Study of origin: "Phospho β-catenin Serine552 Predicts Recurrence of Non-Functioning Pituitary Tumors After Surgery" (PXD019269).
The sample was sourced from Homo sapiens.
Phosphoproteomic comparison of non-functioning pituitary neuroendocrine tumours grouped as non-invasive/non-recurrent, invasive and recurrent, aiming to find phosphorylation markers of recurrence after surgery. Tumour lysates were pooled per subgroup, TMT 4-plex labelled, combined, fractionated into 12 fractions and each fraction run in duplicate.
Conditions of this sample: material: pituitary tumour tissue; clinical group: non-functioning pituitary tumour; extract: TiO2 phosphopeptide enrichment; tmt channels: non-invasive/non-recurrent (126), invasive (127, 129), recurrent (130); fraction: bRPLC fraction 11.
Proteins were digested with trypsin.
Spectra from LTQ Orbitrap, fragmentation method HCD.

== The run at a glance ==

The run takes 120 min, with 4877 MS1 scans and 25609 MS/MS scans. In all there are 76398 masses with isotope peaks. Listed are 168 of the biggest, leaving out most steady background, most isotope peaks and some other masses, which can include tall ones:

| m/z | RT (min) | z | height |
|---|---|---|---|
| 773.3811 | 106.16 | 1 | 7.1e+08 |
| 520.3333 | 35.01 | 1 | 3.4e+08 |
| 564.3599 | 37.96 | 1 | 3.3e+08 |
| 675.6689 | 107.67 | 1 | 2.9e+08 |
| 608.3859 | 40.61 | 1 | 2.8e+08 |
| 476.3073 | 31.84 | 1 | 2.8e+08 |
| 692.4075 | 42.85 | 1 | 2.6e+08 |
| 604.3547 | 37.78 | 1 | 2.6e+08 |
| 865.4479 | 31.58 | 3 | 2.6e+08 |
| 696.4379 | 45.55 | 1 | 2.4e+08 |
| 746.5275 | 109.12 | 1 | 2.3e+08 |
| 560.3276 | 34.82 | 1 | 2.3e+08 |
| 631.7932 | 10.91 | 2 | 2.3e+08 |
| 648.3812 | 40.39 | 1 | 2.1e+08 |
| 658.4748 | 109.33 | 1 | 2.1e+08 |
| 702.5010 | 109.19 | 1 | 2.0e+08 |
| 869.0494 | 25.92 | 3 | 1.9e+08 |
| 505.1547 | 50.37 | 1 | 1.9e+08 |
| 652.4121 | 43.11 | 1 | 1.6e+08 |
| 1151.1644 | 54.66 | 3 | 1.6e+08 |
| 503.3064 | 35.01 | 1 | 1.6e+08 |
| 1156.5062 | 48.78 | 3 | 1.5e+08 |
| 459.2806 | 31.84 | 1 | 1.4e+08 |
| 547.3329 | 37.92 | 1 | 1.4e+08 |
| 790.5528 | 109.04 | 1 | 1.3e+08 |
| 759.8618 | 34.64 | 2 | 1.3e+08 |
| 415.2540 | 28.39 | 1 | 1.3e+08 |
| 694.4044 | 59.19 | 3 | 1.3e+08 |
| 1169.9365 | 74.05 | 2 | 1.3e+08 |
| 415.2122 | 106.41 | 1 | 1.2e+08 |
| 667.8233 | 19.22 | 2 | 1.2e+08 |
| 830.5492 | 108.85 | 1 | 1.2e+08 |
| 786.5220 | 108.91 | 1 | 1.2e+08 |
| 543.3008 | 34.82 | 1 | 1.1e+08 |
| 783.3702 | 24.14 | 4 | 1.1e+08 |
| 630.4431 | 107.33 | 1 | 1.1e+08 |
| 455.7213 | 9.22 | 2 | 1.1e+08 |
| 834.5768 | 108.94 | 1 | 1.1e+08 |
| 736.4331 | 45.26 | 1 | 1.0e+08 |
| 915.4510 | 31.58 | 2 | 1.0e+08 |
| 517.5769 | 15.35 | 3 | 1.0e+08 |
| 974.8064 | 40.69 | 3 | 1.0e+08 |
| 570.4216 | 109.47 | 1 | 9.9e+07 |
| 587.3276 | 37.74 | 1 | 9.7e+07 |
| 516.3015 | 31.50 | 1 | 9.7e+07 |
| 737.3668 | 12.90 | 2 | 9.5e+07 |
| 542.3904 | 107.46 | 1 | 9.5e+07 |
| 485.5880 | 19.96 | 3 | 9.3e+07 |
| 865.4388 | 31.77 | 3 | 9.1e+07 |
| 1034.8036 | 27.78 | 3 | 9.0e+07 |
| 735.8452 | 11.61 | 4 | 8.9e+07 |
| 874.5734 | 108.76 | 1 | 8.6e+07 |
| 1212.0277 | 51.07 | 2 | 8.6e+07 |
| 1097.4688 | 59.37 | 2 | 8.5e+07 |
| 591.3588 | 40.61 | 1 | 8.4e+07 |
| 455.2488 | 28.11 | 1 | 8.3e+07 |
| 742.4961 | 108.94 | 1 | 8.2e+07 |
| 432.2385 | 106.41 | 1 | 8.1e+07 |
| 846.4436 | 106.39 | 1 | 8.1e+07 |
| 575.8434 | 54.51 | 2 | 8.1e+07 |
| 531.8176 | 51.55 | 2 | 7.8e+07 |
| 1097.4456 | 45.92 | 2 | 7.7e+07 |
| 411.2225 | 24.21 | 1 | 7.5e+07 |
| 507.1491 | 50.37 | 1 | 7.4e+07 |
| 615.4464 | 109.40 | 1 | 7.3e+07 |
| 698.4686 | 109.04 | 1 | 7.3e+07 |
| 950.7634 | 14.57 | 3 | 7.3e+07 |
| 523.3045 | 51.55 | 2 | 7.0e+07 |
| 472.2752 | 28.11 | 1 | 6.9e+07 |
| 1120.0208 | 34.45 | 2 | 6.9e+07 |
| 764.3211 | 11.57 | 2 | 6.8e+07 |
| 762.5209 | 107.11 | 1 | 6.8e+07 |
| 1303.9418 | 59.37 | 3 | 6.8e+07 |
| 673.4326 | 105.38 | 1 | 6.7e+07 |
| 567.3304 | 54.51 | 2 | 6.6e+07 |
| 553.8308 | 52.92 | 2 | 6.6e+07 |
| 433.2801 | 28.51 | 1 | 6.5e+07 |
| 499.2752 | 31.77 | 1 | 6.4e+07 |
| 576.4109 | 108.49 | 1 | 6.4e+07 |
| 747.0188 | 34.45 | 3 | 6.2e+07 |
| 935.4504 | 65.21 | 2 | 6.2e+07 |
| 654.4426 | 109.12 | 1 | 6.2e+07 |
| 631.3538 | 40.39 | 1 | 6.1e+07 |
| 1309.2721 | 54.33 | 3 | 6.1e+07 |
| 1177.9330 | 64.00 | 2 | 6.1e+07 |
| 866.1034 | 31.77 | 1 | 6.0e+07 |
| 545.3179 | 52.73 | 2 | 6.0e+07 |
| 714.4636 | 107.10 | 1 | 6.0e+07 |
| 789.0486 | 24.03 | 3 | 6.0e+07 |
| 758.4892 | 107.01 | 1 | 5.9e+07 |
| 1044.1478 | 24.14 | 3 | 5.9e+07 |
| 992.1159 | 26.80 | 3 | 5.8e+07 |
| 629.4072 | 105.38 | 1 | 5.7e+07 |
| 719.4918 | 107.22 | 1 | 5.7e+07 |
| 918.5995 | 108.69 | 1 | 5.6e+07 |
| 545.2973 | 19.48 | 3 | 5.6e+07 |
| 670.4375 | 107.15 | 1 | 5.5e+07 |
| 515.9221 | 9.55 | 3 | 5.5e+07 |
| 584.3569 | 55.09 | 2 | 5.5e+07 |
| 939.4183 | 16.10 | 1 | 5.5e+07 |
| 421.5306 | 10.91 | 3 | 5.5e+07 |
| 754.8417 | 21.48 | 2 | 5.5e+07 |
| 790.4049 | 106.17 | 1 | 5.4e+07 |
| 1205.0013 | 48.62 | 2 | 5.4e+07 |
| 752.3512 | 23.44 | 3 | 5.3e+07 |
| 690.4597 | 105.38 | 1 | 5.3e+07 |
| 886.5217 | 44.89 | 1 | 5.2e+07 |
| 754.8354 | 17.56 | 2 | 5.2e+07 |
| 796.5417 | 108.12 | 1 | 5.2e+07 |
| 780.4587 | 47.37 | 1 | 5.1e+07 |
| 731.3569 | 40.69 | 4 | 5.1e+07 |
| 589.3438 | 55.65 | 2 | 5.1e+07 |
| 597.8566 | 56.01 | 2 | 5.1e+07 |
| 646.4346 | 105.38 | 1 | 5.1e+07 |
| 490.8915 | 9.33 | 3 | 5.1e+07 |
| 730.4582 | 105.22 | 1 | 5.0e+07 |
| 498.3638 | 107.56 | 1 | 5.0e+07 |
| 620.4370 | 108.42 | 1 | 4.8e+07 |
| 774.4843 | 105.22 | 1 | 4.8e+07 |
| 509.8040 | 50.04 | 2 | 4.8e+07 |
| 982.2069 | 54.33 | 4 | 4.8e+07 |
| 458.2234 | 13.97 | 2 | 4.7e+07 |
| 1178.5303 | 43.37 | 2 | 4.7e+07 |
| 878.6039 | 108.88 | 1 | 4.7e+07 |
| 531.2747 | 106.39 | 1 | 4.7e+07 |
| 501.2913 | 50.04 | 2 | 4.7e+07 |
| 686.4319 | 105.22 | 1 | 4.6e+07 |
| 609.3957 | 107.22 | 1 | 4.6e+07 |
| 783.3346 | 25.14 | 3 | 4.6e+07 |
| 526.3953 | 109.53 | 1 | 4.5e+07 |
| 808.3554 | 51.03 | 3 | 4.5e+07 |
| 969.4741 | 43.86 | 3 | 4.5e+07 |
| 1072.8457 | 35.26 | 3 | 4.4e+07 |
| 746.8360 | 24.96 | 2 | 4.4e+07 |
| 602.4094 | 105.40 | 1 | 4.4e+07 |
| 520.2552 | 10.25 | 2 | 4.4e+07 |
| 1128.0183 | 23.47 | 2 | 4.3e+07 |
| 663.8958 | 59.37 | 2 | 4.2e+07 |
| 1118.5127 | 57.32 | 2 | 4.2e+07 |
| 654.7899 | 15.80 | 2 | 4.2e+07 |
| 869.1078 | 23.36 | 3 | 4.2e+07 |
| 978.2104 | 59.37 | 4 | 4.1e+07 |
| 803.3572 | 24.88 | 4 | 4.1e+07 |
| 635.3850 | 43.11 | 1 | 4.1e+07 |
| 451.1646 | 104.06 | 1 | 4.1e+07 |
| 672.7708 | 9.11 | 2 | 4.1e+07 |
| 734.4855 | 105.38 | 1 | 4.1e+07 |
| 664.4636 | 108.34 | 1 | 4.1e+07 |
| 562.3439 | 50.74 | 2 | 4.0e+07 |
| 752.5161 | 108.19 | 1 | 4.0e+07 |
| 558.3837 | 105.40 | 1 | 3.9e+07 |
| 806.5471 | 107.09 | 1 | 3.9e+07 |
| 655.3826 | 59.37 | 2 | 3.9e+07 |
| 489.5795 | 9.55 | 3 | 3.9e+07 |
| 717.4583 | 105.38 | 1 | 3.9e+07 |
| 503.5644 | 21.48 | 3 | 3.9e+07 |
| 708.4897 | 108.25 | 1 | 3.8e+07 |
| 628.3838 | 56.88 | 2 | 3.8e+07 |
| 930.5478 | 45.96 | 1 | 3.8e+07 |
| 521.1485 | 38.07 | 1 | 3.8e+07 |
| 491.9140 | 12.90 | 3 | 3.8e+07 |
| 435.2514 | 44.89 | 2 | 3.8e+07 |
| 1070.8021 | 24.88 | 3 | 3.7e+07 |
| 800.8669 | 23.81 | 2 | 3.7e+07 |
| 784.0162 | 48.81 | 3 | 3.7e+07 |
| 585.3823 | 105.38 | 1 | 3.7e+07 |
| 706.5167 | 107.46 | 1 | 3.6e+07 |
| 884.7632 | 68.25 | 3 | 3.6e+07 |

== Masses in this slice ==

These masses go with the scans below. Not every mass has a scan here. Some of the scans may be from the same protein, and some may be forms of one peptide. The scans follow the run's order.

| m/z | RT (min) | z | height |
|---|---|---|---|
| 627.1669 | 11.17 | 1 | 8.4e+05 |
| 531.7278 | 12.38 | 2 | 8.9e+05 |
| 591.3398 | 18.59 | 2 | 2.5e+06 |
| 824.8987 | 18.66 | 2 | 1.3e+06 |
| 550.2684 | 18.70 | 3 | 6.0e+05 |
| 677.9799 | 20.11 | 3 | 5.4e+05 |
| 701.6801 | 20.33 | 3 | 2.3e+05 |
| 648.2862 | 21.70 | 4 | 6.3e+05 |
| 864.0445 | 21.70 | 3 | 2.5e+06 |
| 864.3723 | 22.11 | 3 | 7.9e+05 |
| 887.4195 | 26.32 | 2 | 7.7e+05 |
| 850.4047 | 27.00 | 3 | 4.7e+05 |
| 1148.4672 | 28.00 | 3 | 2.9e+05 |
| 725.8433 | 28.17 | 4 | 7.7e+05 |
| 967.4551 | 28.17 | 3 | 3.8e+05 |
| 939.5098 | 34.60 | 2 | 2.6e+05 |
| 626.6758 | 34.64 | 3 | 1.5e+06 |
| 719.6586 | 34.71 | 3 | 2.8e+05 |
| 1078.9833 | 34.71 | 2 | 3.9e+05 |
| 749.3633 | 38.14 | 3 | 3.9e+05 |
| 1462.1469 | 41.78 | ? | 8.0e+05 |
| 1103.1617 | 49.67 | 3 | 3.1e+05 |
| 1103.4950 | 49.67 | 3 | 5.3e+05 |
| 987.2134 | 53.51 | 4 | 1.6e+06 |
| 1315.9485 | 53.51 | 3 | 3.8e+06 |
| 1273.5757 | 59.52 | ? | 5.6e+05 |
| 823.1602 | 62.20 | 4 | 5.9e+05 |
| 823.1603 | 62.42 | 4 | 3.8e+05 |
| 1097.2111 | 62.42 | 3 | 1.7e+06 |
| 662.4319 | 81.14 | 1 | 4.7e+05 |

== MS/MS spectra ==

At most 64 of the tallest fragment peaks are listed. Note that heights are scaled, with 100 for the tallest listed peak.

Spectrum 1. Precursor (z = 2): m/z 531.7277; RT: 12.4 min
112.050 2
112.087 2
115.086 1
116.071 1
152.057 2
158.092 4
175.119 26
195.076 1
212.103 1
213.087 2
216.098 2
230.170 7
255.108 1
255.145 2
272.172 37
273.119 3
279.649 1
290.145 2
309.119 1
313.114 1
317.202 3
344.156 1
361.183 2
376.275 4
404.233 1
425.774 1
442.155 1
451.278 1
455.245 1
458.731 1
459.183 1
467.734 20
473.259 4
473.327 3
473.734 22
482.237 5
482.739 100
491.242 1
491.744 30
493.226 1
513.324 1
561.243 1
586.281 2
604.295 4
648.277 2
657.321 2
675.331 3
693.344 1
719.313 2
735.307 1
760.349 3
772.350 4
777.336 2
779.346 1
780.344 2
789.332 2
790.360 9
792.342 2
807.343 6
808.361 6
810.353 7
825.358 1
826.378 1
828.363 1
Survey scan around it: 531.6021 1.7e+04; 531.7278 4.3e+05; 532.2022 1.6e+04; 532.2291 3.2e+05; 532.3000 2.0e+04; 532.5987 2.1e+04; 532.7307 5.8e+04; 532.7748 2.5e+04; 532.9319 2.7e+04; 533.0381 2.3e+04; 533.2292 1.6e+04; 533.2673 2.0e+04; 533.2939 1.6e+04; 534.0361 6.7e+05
What each peak is:
imm. R-NH3	112.087
y1-NH3	158.092
y1	175.119
intact tag	230.170
y2-NH3	273.119
y2	290.145
b1	317.202
y3-NH3	344.156
y3	361.183
b2	404.233
b3-H3PO4	473.259
precursor-H3PO4++	482.739
y5-H3PO4	561.243
b4-H3PO4	604.295
y6-H3PO4	648.277
b5-H3PO4	675.331
b6-H3PO4	790.360
Proposed peptides:
1. (+229.16)-SSS(+79.97)MADR (prob. 0.98)
Source protein: BAG family molecular chaperone regulator 2 (BAG2, O95816)

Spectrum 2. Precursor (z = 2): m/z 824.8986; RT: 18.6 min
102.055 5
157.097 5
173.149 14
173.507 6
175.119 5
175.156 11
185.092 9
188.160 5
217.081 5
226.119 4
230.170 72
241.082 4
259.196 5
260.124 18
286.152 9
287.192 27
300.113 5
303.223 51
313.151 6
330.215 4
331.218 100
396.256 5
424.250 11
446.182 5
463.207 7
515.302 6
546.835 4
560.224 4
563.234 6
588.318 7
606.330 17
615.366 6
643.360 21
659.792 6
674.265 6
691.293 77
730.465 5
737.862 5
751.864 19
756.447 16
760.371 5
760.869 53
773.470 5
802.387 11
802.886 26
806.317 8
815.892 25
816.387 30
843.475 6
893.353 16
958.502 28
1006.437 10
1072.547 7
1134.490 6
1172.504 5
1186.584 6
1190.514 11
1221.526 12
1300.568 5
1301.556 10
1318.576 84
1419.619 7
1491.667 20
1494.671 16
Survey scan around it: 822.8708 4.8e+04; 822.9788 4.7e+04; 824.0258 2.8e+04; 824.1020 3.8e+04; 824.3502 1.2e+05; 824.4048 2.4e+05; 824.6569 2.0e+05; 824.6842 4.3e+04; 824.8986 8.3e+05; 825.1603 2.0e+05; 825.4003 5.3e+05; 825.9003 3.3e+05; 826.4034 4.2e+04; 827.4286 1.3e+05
What each peak is:
internal PS-CO	157.097
internal PS	185.092
intact tag	230.170
y2-NH3	286.152
a1	303.223
internal PSQ	313.151
b1	331.218
y3-NH3	446.182
y3	463.207
b3	515.302
y4-NH3	560.224
a4	615.366
b4	643.360
y11++	659.792
y5-NH3	674.265
y5	691.293
b11++	751.864
b5	756.447
y6	806.317
precursor-H2O++	815.892
precursor-NH3++	816.387
b6	843.475
y7	893.353
b7	958.502
y8	1006.437
b8	1072.547
y9	1134.490
b9	1186.584
y10	1221.526
y11-H2O	1300.568
y11-NH3	1301.556
y11	1318.576
Proposed peptides:
1. (+229.16)-TPSQLSDNNC(+57.02)RQ (prob. 0.99)
Source protein: Vacuolar protein sorting-associated protein 26B (VPS26B, Q4G0F5)

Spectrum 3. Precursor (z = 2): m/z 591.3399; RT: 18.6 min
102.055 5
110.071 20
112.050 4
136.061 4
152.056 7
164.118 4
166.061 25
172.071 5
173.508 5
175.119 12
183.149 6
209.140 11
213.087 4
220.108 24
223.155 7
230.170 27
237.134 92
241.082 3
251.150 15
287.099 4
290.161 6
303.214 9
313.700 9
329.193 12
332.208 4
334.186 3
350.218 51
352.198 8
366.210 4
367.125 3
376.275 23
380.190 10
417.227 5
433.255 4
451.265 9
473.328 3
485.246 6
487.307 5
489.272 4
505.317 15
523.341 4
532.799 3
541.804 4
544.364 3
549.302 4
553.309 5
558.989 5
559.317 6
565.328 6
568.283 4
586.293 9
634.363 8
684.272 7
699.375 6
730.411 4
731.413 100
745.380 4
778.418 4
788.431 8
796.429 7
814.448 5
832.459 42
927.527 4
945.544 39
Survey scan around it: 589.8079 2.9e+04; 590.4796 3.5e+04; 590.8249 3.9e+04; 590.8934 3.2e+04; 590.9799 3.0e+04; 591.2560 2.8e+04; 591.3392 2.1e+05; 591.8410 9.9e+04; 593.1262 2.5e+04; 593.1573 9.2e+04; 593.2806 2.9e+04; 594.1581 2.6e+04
What each peak is:
imm. E	102.055
imm. H	110.071
a2	209.140
internal HL-CO	223.155
intact tag	230.170
b2	237.134
internal HL	251.150
b3-H2O	332.208
internal HLT-H2O	334.186
b3	350.218
internal HLT	352.198
y4++	366.210
y1	376.275
b4-H2O	433.255
b4	451.265
y2-H2O	487.307
y2	505.317
y7-H2O++	532.799
y7++	541.804
y3	634.363
y4	731.413
y5-H2O	814.448
y5	832.459
y6-H2O	927.527
y6	945.544
Proposed peptides:
1. VHLTPEEK(+229.16) (prob. 0.99)
Source protein: Hemoglobin subunit beta (HBB, P68871) (or a close relative)

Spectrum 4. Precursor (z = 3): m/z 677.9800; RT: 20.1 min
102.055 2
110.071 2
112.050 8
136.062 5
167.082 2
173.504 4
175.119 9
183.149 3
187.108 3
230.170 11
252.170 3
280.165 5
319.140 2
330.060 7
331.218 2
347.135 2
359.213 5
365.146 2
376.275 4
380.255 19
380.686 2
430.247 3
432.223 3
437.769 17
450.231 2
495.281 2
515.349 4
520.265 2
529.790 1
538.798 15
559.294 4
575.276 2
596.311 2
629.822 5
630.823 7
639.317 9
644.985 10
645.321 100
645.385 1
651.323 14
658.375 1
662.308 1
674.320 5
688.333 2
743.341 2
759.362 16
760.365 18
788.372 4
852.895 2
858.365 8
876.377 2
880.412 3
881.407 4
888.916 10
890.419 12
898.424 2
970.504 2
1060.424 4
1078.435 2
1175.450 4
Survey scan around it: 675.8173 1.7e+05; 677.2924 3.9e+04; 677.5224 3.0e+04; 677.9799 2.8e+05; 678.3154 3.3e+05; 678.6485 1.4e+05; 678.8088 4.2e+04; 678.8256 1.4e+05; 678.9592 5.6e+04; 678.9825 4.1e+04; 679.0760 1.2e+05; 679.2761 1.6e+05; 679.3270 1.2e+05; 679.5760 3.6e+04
What each peak is:
imm. E	102.055
y1	175.119
intact tag	230.170
a1	331.218
b1	359.213
y4++	380.255
b2	430.247
y5++	437.769
y6++	495.281
y2-NH3	515.349
y7-H2O++	529.790
y7++	538.798
b3	559.294
y8++	596.311
y9-H3PO4++	630.823
precursor-H3PO4+++	645.321
b4	674.320
y10-H3PO4++	688.333
b5-H3PO4	743.341
y12-H3PO4++	788.372
b6-H3PO4	858.365
b8-H3PO4	1060.424
b9-H3PO4	1175.450
Proposed peptides:
1. (+229.16)-EAEDS(+79.97)DSDDNIK(+229.16)R (prob. 0.85)
2. (+229.16)-EAEDSDS(+79.97)DDNIK(+229.16)R (prob. 0.15)
Source protein: Protein IWS1 homolog (IWS1, Q96ST2)

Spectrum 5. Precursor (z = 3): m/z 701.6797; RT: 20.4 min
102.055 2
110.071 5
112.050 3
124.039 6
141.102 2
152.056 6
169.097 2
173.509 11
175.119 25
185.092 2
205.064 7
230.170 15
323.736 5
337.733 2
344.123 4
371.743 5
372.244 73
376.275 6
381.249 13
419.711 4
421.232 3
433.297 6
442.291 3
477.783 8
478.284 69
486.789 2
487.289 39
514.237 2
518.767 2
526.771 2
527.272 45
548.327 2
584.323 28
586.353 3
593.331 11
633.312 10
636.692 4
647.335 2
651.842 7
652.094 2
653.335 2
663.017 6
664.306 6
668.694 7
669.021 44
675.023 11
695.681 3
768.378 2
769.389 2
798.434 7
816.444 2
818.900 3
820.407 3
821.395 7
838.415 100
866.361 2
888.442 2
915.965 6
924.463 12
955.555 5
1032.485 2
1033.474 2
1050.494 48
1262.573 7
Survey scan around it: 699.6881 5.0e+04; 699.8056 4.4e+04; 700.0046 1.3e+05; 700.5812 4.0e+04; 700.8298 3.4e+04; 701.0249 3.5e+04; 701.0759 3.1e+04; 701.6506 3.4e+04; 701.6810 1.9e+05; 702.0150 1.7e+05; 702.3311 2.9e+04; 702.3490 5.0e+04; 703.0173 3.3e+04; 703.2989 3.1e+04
What each peak is:
imm. H	110.071
y1	175.119
intact tag	230.170
b2++	337.733
b3-H3PO4++	372.244
y7++	419.711
b3++	421.232
b5-H3PO4++	478.284
y4	514.237
b5++	527.272
b7-H3PO4++	584.323
b7++	633.312
internal PNLSHD	664.306
precursor-H3PO4+++	669.021
precursor-H2O+++	695.681
y7-H2O	820.407
y7-NH3	821.395
y7	838.415
b13-H3PO4++	915.965
b5-H3PO4	955.555
y9-H2O	1032.485
y9-NH3	1033.474
y9	1050.494
y11	1262.573
Proposed peptides:
1. (+229.16)-SK(+229.16)S(+79.97)PDPDPNLSHDR (prob. 0.85)
Source protein: Synaptopodin-2 (SYNPO2, Q9UMS6)

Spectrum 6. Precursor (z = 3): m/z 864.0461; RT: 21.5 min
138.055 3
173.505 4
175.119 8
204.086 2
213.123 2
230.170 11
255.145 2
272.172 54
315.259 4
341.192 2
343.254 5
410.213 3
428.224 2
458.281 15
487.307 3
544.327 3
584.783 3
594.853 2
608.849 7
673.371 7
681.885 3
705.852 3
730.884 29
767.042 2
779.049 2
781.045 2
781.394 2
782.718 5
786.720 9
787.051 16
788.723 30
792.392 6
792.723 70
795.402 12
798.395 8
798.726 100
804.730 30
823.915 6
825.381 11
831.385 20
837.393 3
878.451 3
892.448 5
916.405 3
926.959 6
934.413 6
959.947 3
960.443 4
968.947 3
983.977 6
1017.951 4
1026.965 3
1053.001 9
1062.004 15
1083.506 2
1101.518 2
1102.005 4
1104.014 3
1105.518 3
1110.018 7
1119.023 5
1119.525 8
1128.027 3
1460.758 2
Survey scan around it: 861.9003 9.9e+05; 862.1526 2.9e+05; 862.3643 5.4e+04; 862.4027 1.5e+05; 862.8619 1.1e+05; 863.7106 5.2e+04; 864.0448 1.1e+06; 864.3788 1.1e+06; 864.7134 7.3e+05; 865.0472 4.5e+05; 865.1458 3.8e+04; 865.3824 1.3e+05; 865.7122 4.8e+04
What each peak is:
y1	175.119
intact tag	230.170
y2-NH3	255.145
y2	272.172
a1	315.259
y3-H3PO4	341.192
b1	343.254
y4-H3PO4	428.224
b2	458.281
b5++	487.307
b6++	544.327
b7++	608.849
b8++	673.371
b9++	730.884
b10++	795.402
b11++	823.915
precursor-H3PO4+++	831.385
b12++	892.448
b13-H3PO4++	926.959
b14-H3PO4++	983.977
b9	1460.758
Proposed peptides:
1. (+229.16)-IDASK(+229.16)NEEDEGHS(+79.97)NSS(+79.97)PR (prob. 0.98)
Source protein: Heterogeneous nuclear ribonucleoprotein D0 (HNRNPD, Q14103)

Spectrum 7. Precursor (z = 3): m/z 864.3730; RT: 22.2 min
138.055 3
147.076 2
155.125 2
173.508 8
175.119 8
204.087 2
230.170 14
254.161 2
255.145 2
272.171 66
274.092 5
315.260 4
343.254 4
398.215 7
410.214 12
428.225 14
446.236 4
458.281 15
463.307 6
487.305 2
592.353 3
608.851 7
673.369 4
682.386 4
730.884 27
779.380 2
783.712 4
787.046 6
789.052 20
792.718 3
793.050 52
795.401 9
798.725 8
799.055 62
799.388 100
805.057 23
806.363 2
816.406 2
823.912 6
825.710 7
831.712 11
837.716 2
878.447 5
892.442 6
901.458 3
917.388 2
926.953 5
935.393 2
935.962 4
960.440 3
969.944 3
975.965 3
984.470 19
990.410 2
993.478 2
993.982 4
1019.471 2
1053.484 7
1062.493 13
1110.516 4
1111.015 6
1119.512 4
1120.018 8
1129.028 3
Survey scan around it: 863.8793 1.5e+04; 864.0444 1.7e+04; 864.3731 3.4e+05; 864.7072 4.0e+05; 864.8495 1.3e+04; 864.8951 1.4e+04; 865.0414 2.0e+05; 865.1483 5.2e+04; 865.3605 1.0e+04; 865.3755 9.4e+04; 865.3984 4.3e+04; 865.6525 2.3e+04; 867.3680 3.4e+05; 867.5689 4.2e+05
Relative to scan 6, this peptide measures about 0.98 Da heavier. Shared peaks include scan 6's b7++, b8++, b9++, b10++, b11++, b12++, y1 and y2.
What each peak is:
y1	175.119
intact tag	230.170
y2-H2O	254.161
y2-NH3	255.145
y2	272.171
a1	315.260
b1	343.254
y4-H3PO4	428.225
b2	458.281
b5++	487.305
b7++	608.851
b8++	673.369
b9++	730.884
b10++	795.401
b11++	823.912
precursor-H3PO4+++	831.712
b12++	892.442
b13-H3PO4++	926.953
b14-H3PO4++	984.470
Proposed peptides:
1. (+229.16)-IDASK(+229.16)NEEDEGHS(+79.97)N(+0.98)SS(+79.97)PR (prob. 0.90)
Source protein: Heterogeneous nuclear ribonucleoprotein D0 (HNRNPD, Q14103)

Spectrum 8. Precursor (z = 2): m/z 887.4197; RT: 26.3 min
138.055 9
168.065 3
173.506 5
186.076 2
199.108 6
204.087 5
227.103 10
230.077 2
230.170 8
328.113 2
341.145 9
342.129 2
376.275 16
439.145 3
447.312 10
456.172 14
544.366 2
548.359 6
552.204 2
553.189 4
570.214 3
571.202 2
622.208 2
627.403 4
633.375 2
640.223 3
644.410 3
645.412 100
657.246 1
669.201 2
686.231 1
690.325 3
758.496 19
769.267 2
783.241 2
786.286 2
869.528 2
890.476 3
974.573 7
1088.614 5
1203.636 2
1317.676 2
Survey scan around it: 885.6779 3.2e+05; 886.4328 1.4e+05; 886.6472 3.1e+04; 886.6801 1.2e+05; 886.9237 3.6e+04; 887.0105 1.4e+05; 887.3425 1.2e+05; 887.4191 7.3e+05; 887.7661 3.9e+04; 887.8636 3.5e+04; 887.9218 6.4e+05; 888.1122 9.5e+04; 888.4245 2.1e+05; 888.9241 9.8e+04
What each peak is:
internal PT	199.108
internal PE	227.103
internal ND	230.077
intact tag	230.170
b3	328.113
internal PEN	341.145
internal DPE	342.129
y1	376.275
b4-H2O	439.145
y2	447.312
internal DPEN	456.172
y3	548.359
b5-H2O	553.189
internal PENDN	570.214
b5	571.202
y4-H2O	627.403
y4	645.412
internal PENDNS	657.246
b6-NH3	669.201
b6	686.231
y5	758.496
b7-NH3	783.241
y6-H2O	869.528
y7	974.573
y8	1088.614
y9	1203.636
y10	1317.676
Proposed peptides:
1. DDPENDNSELPTAK(+229.16) (prob. 0.99)
Source protein: Ubiquitin carboxyl-terminal hydrolase 7 (USP7, Q93009)

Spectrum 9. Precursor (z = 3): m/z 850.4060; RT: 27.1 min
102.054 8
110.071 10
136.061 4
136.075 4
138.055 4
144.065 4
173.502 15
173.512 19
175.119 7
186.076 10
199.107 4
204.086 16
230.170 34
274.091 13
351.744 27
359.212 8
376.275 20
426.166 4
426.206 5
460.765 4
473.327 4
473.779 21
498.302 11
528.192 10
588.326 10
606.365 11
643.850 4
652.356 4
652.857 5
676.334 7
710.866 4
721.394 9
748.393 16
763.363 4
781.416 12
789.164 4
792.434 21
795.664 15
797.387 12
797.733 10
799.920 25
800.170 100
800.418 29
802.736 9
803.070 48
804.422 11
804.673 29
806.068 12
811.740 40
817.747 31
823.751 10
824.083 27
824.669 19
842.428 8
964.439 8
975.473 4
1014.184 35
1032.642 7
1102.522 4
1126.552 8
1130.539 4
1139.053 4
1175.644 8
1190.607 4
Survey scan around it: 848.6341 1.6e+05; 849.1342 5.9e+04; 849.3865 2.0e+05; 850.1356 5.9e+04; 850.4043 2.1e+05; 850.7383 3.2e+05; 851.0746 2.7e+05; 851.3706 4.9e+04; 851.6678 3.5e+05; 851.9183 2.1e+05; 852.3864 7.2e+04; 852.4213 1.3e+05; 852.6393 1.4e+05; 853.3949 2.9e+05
What each peak is:
imm. E	102.054
y1	175.119
intact tag	230.170
y4++	351.744
b1	359.212
y6++	473.779
y9++	652.356
y9++ isotope	652.857
b4	676.334
b5	763.363
precursor-H3PO4+++	817.747
b7	964.439
b17-H3PO4++	1139.053
Proposed peptides:
1. (+229.16)-ESTESSNTT(+79.97)IEDEDVK(+229.16)AR (prob. 0.45)
2. (+229.16)-ESTESSNT(+79.97)TIEDEDVK(+229.16)AR (prob. 0.30)
3. (+229.16)-ESTESS(+79.97)NTTIEDEDVK(+229.16)AR (prob. 0.10)
Source protein: Calcium/calmodulin-dependent protein kinase type II subunit delta (CAMK2D, Q13557)

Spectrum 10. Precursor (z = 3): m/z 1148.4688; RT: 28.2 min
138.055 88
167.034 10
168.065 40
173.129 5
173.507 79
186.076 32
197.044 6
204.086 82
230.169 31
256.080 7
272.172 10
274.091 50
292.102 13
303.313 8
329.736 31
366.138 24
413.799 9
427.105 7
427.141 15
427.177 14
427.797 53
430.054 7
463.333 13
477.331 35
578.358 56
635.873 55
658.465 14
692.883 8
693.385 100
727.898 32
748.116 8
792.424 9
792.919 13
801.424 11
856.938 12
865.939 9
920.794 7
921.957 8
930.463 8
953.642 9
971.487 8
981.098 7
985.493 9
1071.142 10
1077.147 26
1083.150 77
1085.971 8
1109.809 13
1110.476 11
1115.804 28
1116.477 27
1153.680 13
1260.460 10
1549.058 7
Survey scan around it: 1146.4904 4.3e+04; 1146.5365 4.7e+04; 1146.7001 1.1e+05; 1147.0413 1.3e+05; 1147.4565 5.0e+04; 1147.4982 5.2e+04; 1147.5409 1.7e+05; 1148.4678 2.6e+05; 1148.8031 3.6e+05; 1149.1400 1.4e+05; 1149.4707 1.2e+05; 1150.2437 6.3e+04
What each peak is:
intact tag	230.169
b2++	329.736
b4++	427.797
b5++	477.331
b7++	578.358
b8++	635.873
b2	658.465
b9++	693.385
b10-H3PO4++	727.898
b11-H3PO4++	792.424
b11-H3PO4++ isotope	792.919
b12-H3PO4++	856.938
b14-H3PO4++	985.493
precursor-H3PO4+++	1115.804
Proposed peptides:
1. (+229.16)-AK(+229.16)PVVSDDDS(+79.97)EEEQEEDRSGSGS(+79.97)EED (prob. 0.30)
2. (+229.16)-AK(+229.16)PVVSDDDS(+79.97)EEEQEEDRSGS(+79.97)GSEED (prob. 0.15)
3. (+229.16)-AK(+229.16)PVVSDDDS(+79.97)EEEQEEDRS(+79.97)GSGSEED (prob. 0.15)
4. (+229.16)-AK(+229.16)PVVSDDDSEEEQEEDRSGS(+79.97)GS(+79.97)EED (prob. 0.10)
Source protein: SWI/SNF-related matrix-associated actin-dependent regulator of chromatin subfamily A member 4 (SMARCA4, P51532), if the peptide is right

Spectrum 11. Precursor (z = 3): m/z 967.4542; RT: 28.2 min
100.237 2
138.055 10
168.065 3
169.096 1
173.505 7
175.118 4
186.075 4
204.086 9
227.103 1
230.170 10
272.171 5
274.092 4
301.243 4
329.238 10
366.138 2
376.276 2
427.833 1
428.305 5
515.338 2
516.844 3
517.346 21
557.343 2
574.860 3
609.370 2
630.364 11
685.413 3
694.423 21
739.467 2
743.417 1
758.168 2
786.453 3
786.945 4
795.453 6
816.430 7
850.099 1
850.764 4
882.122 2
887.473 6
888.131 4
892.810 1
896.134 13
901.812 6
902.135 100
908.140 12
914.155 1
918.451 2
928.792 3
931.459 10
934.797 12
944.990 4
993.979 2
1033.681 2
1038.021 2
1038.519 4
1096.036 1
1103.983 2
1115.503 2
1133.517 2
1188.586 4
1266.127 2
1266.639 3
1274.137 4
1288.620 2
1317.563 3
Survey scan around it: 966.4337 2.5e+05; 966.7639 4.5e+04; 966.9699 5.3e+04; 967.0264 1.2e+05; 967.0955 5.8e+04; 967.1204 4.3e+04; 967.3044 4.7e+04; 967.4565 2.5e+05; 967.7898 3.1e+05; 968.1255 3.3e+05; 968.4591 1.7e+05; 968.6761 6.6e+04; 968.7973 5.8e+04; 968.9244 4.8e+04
What each peak is:
y1	175.118
intact tag	230.170
a1	301.243
b1	329.238
b2	428.305
b3	515.338
y5++	517.346
y6++	574.860
y7-H3PO4++	609.370
b4	630.364
y9-H3PO4++	694.423
y9++	743.417
y11-H3PO4++	795.453
b6	816.430
b7	931.459
precursor-H3PO4+++	934.797
y14-H3PO4++	993.979
y5	1033.681
b9-H3PO4	1115.503
b11-H3PO4	1317.563
Proposed peptides:
1. (+229.16)-VVSDADDS(+79.97)DSDAVS(+79.97)DK(+229.16)SGK(+229.16)R (prob. 0.90)
2. (+229.16)-VVSDADDSDS(+79.97)DAVS(+79.97)DK(+229.16)SGK(+229.16)R (prob. 0.10)
Source protein: Protein IWS1 homolog (IWS1, Q96ST2)

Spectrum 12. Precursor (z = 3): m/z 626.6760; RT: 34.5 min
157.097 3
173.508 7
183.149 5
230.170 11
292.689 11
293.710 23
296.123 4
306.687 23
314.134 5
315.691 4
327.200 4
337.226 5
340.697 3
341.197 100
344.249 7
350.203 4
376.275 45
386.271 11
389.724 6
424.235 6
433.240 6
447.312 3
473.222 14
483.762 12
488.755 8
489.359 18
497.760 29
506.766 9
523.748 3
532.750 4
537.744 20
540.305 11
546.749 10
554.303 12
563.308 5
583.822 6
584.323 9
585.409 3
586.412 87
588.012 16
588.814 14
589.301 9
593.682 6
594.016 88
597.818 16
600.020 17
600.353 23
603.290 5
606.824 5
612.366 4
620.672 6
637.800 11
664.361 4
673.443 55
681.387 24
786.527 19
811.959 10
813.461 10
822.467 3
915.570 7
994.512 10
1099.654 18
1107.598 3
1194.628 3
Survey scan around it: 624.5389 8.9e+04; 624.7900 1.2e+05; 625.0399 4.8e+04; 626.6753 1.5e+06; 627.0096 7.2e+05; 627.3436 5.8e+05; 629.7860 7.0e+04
What each peak is:
intact tag	230.170
y3++	293.710
internal PSE-H2O	296.123
b3++	306.687
internal PSE	314.134
y4++	337.226
b4-H3PO4++	341.197
y1	376.275
b1	386.271
b5-H3PO4++	389.724
b6-H3PO4++	433.240
b6-H2O++	473.222
y2	489.359
b7-H3PO4++	497.760
b7-H2O++	537.744
b7++	546.749
b8-H3PO4++	554.303
y3	586.412
precursor-H3PO4+++	594.016
b9-H3PO4++	597.818
b8++	603.290
b3	612.366
precursor-H2O+++	620.672
b9-H2O++	637.800
y4	673.443
b4-H3PO4	681.387
y5	786.527
y6	915.570
b7-H3PO4	994.512
y8	1099.654
b8-H3PO4	1107.598
b9-H3PO4	1194.628
Proposed peptides:
1. (+229.16)-RPES(+79.97)PSEISPIK(+229.16) (prob. 0.99)
Source protein: Wings apart-like protein homolog (WAPL, Q7Z5K2)

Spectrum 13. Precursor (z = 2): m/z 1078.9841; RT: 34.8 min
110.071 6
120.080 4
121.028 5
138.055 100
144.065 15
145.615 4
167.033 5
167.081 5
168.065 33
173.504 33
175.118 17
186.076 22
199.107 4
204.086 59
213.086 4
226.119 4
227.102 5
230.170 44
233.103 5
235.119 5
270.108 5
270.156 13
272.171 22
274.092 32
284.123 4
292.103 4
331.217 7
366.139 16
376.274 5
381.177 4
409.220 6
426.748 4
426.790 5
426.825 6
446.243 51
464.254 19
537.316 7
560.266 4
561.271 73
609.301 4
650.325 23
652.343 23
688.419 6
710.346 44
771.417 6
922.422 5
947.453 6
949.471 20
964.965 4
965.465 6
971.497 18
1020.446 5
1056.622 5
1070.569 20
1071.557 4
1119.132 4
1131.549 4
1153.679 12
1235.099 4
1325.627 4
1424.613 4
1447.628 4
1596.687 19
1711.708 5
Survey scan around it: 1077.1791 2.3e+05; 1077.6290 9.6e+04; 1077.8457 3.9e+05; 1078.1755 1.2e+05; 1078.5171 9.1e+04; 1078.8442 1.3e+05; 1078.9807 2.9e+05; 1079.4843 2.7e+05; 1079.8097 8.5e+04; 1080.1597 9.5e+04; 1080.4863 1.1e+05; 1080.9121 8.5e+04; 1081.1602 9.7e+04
What each peak is:
imm. F	120.080
y1	175.118
intact tag	230.170
b1	331.217
y3	409.220
b2	446.243
b3	561.271
y5	609.301
y6	710.346
y8	922.422
b7	1020.446
b11	1447.628
y14	1596.687
y15	1711.708
Proposed peptides:
1. (+229.16)-TDDGC(+57.02)LENTPDTAEFSR (prob. 0.99)
Source protein: a variant or close relative of Neuroendocrine protein 7B2 (SCG5, P05408)

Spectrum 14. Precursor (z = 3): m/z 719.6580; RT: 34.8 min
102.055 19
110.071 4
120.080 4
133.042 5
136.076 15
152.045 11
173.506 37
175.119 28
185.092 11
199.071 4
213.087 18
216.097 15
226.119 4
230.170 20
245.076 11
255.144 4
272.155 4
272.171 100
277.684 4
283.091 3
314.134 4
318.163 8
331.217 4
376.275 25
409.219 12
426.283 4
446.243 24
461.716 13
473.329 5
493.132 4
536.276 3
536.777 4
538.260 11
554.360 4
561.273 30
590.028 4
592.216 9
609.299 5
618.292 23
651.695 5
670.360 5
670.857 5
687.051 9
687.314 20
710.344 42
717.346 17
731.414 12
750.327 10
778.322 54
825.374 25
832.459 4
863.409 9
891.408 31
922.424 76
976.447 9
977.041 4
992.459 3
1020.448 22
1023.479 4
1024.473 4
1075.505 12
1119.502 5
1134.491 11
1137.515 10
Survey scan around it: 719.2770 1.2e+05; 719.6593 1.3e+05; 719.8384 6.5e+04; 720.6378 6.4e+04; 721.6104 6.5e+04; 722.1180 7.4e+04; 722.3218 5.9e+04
The same neutral mass as scan 13, in a different charge state and at about the same time. Recurring here: scan 13's b2, b3, b7, y1, y3, y5, y6 and y8.
What each peak is:
imm. E	102.055
imm. F	120.080
imm. C(cam)	133.042
y1	175.119
internal PD-CO	185.092
internal PD	213.087
internal NT	216.097
intact tag	230.170
internal TPD	314.134
b1	331.217
y3	409.219
b2	446.243
y8++	461.716
y4	538.260
b3	561.273
y5	609.299
b4	618.292
y6	710.344
a5	750.327
b5	778.322
y7	825.374
a6	863.409
b6	891.408
y8	922.424
a7	992.459
b7	1020.448
y9	1023.479
y9 isotope	1024.473
y10-H2O	1119.502
b8	1134.491
y10	1137.515
Proposed peptides:
1. (+229.16)-TDDGC(+57.02)LENTPDTAEFSR (prob. 0.99)
Source protein: a variant or close relative of Neuroendocrine protein 7B2 (SCG5, P05408)

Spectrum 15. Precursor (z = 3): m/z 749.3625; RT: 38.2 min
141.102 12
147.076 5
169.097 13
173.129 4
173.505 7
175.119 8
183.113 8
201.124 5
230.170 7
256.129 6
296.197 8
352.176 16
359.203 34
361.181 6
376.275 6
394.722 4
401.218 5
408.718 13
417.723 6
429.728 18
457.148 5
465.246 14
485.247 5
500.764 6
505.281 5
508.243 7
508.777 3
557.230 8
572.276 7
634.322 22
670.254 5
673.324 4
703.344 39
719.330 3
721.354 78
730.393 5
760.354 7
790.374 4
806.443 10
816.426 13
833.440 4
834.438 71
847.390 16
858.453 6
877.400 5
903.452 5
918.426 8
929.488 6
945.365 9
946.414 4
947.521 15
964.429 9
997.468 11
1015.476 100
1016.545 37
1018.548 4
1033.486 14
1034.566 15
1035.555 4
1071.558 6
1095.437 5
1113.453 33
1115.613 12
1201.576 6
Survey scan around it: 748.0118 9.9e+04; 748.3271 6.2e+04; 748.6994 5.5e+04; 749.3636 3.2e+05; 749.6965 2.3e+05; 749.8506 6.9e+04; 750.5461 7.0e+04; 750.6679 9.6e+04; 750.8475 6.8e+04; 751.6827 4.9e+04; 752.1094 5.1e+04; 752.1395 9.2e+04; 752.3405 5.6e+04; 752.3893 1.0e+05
What each peak is:
internal PA-CO	141.102
internal PA	169.097
internal SI-CO	173.129
y1	175.119
internal SI-H2O	183.113
internal SI	201.124
intact tag	230.170
internal PAS	256.129
y3	359.203
y5-H3PO4	485.247
b3	505.281
y11-H3PO4++	508.243
y11++	557.230
y6-H3PO4	572.276
b4	634.322
y6	670.254
y7-H3PO4	673.324
b5-H2O	703.344
b5	721.354
y8-H3PO4	760.354
a6	806.443
b6-H2O	816.426
b6	834.438
y9-H3PO4	847.390
y10-H3PO4	918.426
y9	945.365
b7	947.521
y11-H3PO4	1015.476
b8-H2O	1016.545
y11-H2O	1095.437
y11	1113.453
b9-H2O	1115.613
y13-H3PO4	1201.576
Proposed peptides:
1. (+229.16)-TSSESIISVPASSTSGS(+79.97)PSR (prob. 0.95)
Source protein: Actin-binding LIM protein 2 (ABLIM2, Q6H8Q1)

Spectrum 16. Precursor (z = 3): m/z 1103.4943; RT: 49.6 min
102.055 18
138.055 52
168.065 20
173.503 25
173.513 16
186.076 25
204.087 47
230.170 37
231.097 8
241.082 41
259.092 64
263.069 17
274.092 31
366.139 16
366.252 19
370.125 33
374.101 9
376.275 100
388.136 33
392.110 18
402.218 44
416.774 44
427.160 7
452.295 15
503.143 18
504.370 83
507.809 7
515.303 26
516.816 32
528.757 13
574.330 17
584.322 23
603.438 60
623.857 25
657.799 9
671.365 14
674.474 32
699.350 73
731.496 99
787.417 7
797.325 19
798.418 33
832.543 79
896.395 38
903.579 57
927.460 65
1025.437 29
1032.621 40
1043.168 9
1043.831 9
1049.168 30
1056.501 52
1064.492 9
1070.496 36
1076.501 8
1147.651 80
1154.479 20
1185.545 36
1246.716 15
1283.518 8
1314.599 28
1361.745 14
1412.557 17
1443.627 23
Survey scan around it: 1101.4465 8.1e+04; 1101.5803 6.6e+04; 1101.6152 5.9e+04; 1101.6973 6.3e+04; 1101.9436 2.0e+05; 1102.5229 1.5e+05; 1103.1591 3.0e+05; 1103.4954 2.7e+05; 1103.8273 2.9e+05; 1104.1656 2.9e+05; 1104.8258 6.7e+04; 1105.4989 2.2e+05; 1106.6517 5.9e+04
What each peak is:
imm. E	102.055
intact tag	230.170
b6	798.418
b7	927.460
y19++	1025.437
b8	1056.501
Proposed peptides:
1. (+229.16)-ELGPDGEEAEGPGAGDGPPRSFDWGYEER via the M+3 peak (prob. 0.60)
Source protein: Negative elongation factor E (NELFE, P18615), if the peptide is right

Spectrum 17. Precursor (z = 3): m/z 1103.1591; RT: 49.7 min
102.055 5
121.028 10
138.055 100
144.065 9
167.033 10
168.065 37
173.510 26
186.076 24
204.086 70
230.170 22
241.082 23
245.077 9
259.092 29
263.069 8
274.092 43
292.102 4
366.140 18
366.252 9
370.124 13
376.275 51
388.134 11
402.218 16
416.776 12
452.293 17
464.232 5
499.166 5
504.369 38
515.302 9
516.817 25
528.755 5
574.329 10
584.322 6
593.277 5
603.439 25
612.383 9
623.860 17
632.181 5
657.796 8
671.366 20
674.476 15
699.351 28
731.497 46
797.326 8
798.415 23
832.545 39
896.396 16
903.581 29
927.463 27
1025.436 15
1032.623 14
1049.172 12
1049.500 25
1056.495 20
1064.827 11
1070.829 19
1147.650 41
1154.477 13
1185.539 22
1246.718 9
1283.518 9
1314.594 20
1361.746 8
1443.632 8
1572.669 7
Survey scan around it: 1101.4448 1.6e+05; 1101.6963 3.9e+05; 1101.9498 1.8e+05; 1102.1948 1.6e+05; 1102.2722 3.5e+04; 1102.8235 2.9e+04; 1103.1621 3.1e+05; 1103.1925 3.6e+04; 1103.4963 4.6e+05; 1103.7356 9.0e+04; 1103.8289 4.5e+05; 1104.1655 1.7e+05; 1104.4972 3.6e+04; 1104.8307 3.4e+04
What each peak is:
imm. E	102.055
intact tag	230.170
y1	376.275
Proposed peptides:
1. (+229.16)-C(+57.02)SC(+57.02)NAGYEERGFMC(+57.02)QAC(+57.02)RPGFYK(+229.16) via the M+1 peak (prob. 0.40)
2. (+229.16)-ELGPDGEEAEGPGAGDGPPRSFDWGYEER via the M+2 peak (prob. 0.20)

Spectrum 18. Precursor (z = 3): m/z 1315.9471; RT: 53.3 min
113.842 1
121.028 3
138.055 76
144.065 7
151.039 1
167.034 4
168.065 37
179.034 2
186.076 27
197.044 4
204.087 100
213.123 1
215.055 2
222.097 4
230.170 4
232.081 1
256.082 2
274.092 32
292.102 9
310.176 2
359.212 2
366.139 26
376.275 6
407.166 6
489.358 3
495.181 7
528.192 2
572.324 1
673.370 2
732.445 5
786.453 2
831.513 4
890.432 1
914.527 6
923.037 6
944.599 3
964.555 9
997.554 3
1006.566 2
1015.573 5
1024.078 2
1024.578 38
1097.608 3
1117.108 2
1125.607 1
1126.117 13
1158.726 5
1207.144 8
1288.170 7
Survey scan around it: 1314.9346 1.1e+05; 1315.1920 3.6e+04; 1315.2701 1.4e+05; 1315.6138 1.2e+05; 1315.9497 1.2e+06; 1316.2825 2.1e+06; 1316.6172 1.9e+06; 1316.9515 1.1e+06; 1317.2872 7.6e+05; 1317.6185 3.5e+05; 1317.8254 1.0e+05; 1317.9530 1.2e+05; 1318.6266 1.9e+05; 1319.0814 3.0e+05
What each peak is:
ox HexNAc fragment	138.055
ox HexNAc fragment	144.065
ox HexNAc-2H2O	168.065
ox HexNAc-H2O	186.076
ox HexNAc	204.087
intact tag	230.170
ox NeuAc-H2O	274.092
ox NeuAc	292.102
b1	359.212
ox HexHexNAc	366.139
y1	376.275
y2	489.358
ox Hex2HexNAc	528.192
b3	572.324
y4	732.445
y5	831.513
Y0++	923.037
y6	944.599
Y1++	1024.578
Y1+Fuc++	1097.608
Y2++	1126.117
y8	1158.726
Y3++	1207.144
Y4++	1288.170
Proposed peptides:
1. (+229.16)-EVN(+2100.76)DTLLVNELK(+229.16) (prob. 0.90)
Source protein: Periostin (POSTN, Q15063)

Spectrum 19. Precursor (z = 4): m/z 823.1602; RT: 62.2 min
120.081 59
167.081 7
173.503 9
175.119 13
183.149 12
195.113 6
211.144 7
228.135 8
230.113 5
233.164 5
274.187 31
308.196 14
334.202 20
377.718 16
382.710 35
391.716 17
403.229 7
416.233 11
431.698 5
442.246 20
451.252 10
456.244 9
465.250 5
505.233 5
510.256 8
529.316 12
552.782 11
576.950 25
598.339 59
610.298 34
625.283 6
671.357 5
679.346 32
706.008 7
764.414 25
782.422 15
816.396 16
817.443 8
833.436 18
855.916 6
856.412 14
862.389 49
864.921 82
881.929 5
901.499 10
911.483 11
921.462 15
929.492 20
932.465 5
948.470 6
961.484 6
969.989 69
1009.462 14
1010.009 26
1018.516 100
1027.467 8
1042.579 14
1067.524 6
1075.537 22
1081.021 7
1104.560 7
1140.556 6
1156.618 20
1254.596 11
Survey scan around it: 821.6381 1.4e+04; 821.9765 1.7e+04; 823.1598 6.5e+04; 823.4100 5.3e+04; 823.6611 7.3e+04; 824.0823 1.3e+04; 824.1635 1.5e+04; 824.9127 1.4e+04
What each peak is:
imm. F	120.081
y1	175.119
internal PL-CO	183.149
internal PP	195.113
internal PL	211.144
internal LN	228.135
y2	274.187
internal PPL	308.196
y3	403.229
b2	416.233
internal PPSID	510.256
b3	529.316
y9++	552.782
y15+++	576.950
b4-H3PO4	598.339
y10++	610.298
internal PPSIDD	625.283
y18+++	679.346
b6-H3PO4	782.422
y14++	816.396
y7	833.436
y15-H2O++	855.916
y15-NH3++	856.412
b6-H2O	862.389
y15++	864.921
y16++	921.462
b7-H3PO4	929.492
y8	948.470
y17-NH3++	961.484
y17++	969.989
b7-H2O	1009.462
y18-NH3++	1010.009
y18++	1018.516
b7	1027.467
b8-H3PO4	1042.579
y19++	1075.537
y9	1104.560
b8	1140.556
b9-H3PO4	1156.618
b9	1254.596
Proposed peptides:
1. (+229.16)-GELS(+79.97)PSFLNPPLPPSIDDRDLSTEEVR (prob. 0.99)
Source protein: Microtubule-associated protein 1A (MAP1A, P78559)

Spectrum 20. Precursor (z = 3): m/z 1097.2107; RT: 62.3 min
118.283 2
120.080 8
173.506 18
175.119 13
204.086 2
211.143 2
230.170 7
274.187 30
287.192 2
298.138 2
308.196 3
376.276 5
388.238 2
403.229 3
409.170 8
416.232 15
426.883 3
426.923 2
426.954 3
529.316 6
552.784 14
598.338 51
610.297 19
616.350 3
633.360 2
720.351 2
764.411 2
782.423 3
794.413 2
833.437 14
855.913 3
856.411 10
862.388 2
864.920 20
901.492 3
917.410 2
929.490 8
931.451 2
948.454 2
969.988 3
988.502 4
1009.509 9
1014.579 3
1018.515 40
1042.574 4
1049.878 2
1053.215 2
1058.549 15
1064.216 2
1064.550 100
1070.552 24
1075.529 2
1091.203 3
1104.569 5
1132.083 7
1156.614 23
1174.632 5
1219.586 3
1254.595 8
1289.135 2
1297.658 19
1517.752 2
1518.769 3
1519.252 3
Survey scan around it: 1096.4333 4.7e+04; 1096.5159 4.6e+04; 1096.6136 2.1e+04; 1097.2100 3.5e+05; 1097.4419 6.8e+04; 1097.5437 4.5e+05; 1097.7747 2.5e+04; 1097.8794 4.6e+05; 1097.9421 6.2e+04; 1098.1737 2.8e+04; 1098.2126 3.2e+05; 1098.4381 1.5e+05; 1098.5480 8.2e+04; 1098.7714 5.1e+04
The same neutral mass as scan 19, in a different charge state and at about the same time. Shared peaks include scan 19's y8, y9, y9++, y10++, y15++, y17++, y18++ and y19++.
What each peak is:
imm. F	120.080
y1	175.119
internal PL	211.143
intact tag	230.170
y2	274.187
b1	287.192
internal PPL	308.196
a2	388.238
y3	403.229
b2	416.232
b3	529.316
y9++	552.784
b4-H3PO4	598.338
y10++	610.297
y6	720.351
b6-H3PO4	782.423
y7	833.437
y15-H2O++	855.913
y15-NH3++	856.411
b6-H2O	862.388
y15++	864.920
b7-H3PO4	929.490
y8	948.454
y17++	969.988
y18-H2O++	1009.509
y18++	1018.515
b8-H3PO4	1042.574
precursor-H3PO4+++	1064.550
y19++	1075.529
precursor-H2O+++	1091.203
y9	1104.569
y20++	1132.083
b9-H3PO4	1156.614
y10	1219.586
b9	1254.595
y23-NH3++	1289.135
y23++	1297.658
Proposed peptides:
1. (+229.16)-GELS(+79.97)PSFLNPPLPPSIDDRDLSTEEVR (prob. 0.95)
Source protein: Microtubule-associated protein 1A (MAP1A, P78559)

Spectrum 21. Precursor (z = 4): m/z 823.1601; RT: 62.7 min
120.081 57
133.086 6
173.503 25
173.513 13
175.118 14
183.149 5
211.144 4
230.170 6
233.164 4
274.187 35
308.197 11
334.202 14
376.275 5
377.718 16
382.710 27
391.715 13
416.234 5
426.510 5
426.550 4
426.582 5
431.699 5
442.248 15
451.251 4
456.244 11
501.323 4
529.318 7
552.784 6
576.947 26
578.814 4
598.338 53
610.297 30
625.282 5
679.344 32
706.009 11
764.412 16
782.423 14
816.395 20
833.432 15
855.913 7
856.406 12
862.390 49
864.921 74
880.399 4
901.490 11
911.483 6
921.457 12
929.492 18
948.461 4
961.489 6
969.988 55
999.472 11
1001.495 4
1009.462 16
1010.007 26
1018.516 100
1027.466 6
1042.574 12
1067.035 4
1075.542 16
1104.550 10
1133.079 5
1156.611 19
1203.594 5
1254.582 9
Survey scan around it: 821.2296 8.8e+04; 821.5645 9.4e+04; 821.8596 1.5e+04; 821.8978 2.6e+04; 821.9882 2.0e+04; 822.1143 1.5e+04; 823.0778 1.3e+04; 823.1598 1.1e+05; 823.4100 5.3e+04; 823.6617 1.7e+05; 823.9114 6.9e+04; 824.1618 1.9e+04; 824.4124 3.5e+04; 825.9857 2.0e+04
Same precursor as scan 19. Recurring here: scan 19's y14++, y15++, y15+++, y16++, y17++, y18++, y18+++ and y19++.
What each peak is:
imm. F	120.081
y1	175.118
internal PL-CO	183.149
internal PL	211.144
intact tag	230.170
y2	274.187
internal PPL	308.197
b2	416.234
a3	501.323
b3	529.318
y9++	552.784
y15+++	576.947
b4-H3PO4	598.338
y10++	610.297
internal PPSIDD	625.282
y18+++	679.344
b6-H3PO4	782.423
y14++	816.395
y7	833.432
y15-H2O++	855.913
y15-NH3++	856.406
b6-H2O	862.390
y15++	864.921
b6	880.399
y16++	921.457
b7-H3PO4	929.492
y8	948.461
y17++	969.988
a7	999.472
b7-H2O	1009.462
y18-NH3++	1010.007
y18++	1018.516
b7	1027.466
b8-H3PO4	1042.574
y19++	1075.542
y9	1104.550
b9-H3PO4	1156.611
b9	1254.582
Proposed peptides:
1. (+229.16)-GELS(+79.97)PSFLNPPLPPSIDDRDLSTEEVR (prob. 0.99)
Source protein: Microtubule-associated protein 1A (MAP1A, P78559)

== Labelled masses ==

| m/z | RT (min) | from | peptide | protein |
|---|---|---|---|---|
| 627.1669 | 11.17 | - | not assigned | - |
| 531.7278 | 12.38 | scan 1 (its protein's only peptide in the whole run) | (+229.16)-SSS(+79.97)MADR | BAG2 (rests on one peptide) |
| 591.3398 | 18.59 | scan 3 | VHLTPEEK(+229.16) | HBB (or a close relative) |
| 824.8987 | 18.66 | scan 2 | (+229.16)-TPSQLSDNNC(+57.02)RQ | VPS26B |
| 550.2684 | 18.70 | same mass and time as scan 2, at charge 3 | (+229.16)-TPSQLSDNNC(+57.02)RQ | VPS26B |
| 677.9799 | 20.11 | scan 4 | (+229.16)-EAEDS(+79.97)DSDDNIK(+229.16)R (site uncertain) | IWS1 |
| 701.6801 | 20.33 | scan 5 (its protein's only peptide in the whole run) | (+229.16)-SK(+229.16)S(+79.97)PDPDPNLSHDR | SYNPO2 (rests on one peptide) |
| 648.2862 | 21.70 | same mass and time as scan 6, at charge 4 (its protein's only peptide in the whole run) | (+229.16)-IDASK(+229.16)NEEDEGHS(+79.97)NSS(+79.97)PR | HNRNPD (rests on one peptide) |
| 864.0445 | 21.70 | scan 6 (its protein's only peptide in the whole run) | (+229.16)-IDASK(+229.16)NEEDEGHS(+79.97)NSS(+79.97)PR | HNRNPD (rests on one peptide) |
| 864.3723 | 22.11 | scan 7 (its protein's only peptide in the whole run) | (+229.16)-IDASK(+229.16)NEEDEGHS(+79.97)N(+0.98)SS(+79.97)PR | HNRNPD (rests on one peptide) |
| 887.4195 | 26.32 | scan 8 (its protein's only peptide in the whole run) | DDPENDNSELPTAK(+229.16) | USP7 (rests on one peptide) |
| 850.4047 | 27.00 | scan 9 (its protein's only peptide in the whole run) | (+229.16)-ESTESSNTT(+79.97)IEDEDVK(+229.16)AR (site uncertain) | CAMK2D (rests on one peptide) |
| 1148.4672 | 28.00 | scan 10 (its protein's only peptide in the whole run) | (+229.16)-AK(+229.16)PVVSDDDS(+79.97)EEEQEEDRSGSGS(+79.97)EED (only a guess) | SMARCA4, if the peptide is right (rests on one peptide) |
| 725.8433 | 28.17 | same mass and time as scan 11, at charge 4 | (+229.16)-VVSDADDS(+79.97)DSDAVS(+79.97)DK(+229.16)SGK(+229.16)R (site uncertain) | IWS1 |
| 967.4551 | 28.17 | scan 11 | (+229.16)-VVSDADDS(+79.97)DSDAVS(+79.97)DK(+229.16)SGK(+229.16)R (site uncertain) | IWS1 |
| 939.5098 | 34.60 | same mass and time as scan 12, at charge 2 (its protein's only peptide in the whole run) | (+229.16)-RPES(+79.97)PSEISPIK(+229.16) | WAPL (rests on one peptide) |
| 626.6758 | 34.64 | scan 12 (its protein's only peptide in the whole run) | (+229.16)-RPES(+79.97)PSEISPIK(+229.16) | WAPL (rests on one peptide) |
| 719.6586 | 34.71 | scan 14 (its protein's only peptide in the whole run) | (+229.16)-TDDGC(+57.02)LENTPDTAEFSR | a variant or close relative of SCG5 (rests on one peptide) |
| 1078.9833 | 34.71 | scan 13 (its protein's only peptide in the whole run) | (+229.16)-TDDGC(+57.02)LENTPDTAEFSR | a variant or close relative of SCG5 (rests on one peptide) |
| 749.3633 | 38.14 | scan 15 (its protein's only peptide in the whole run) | (+229.16)-TSSESIISVPASSTSGS(+79.97)PSR | ABLIM2 (rests on one peptide) |
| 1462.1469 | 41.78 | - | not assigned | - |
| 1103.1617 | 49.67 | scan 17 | (+229.16)-C(+57.02)SC(+57.02)NAGYEERGFMC(+57.02)QAC(+57.02)RPGFYK(+229.16) via the M+1 peak (only a guess) | - |
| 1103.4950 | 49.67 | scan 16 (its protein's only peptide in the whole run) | (+229.16)-ELGPDGEEAEGPGAGDGPPRSFDWGYEER via the M+3 peak (uncertain) | NELFE, if the peptide is right (rests on one peptide) |
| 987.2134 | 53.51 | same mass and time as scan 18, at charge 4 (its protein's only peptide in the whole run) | (+229.16)-EVN(+2100.76)DTLLVNELK(+229.16) | POSTN (rests on one peptide) |
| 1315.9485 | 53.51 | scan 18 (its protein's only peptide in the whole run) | (+229.16)-EVN(+2100.76)DTLLVNELK(+229.16) | POSTN (rests on one peptide) |
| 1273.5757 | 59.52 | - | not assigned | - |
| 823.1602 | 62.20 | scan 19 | (+229.16)-GELS(+79.97)PSFLNPPLPPSIDDRDLSTEEVR | MAP1A |
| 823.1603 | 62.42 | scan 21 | (+229.16)-GELS(+79.97)PSFLNPPLPPSIDDRDLSTEEVR | MAP1A |
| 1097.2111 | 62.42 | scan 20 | (+229.16)-GELS(+79.97)PSFLNPPLPPSIDDRDLSTEEVR | MAP1A |
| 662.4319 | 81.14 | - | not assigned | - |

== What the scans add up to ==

- Scans 4 and 11: 2 peptides of Protein IWS1 homolog (IWS1, Q96ST2). These scans cover residues 413-432 and 507-519 of its 819 residues.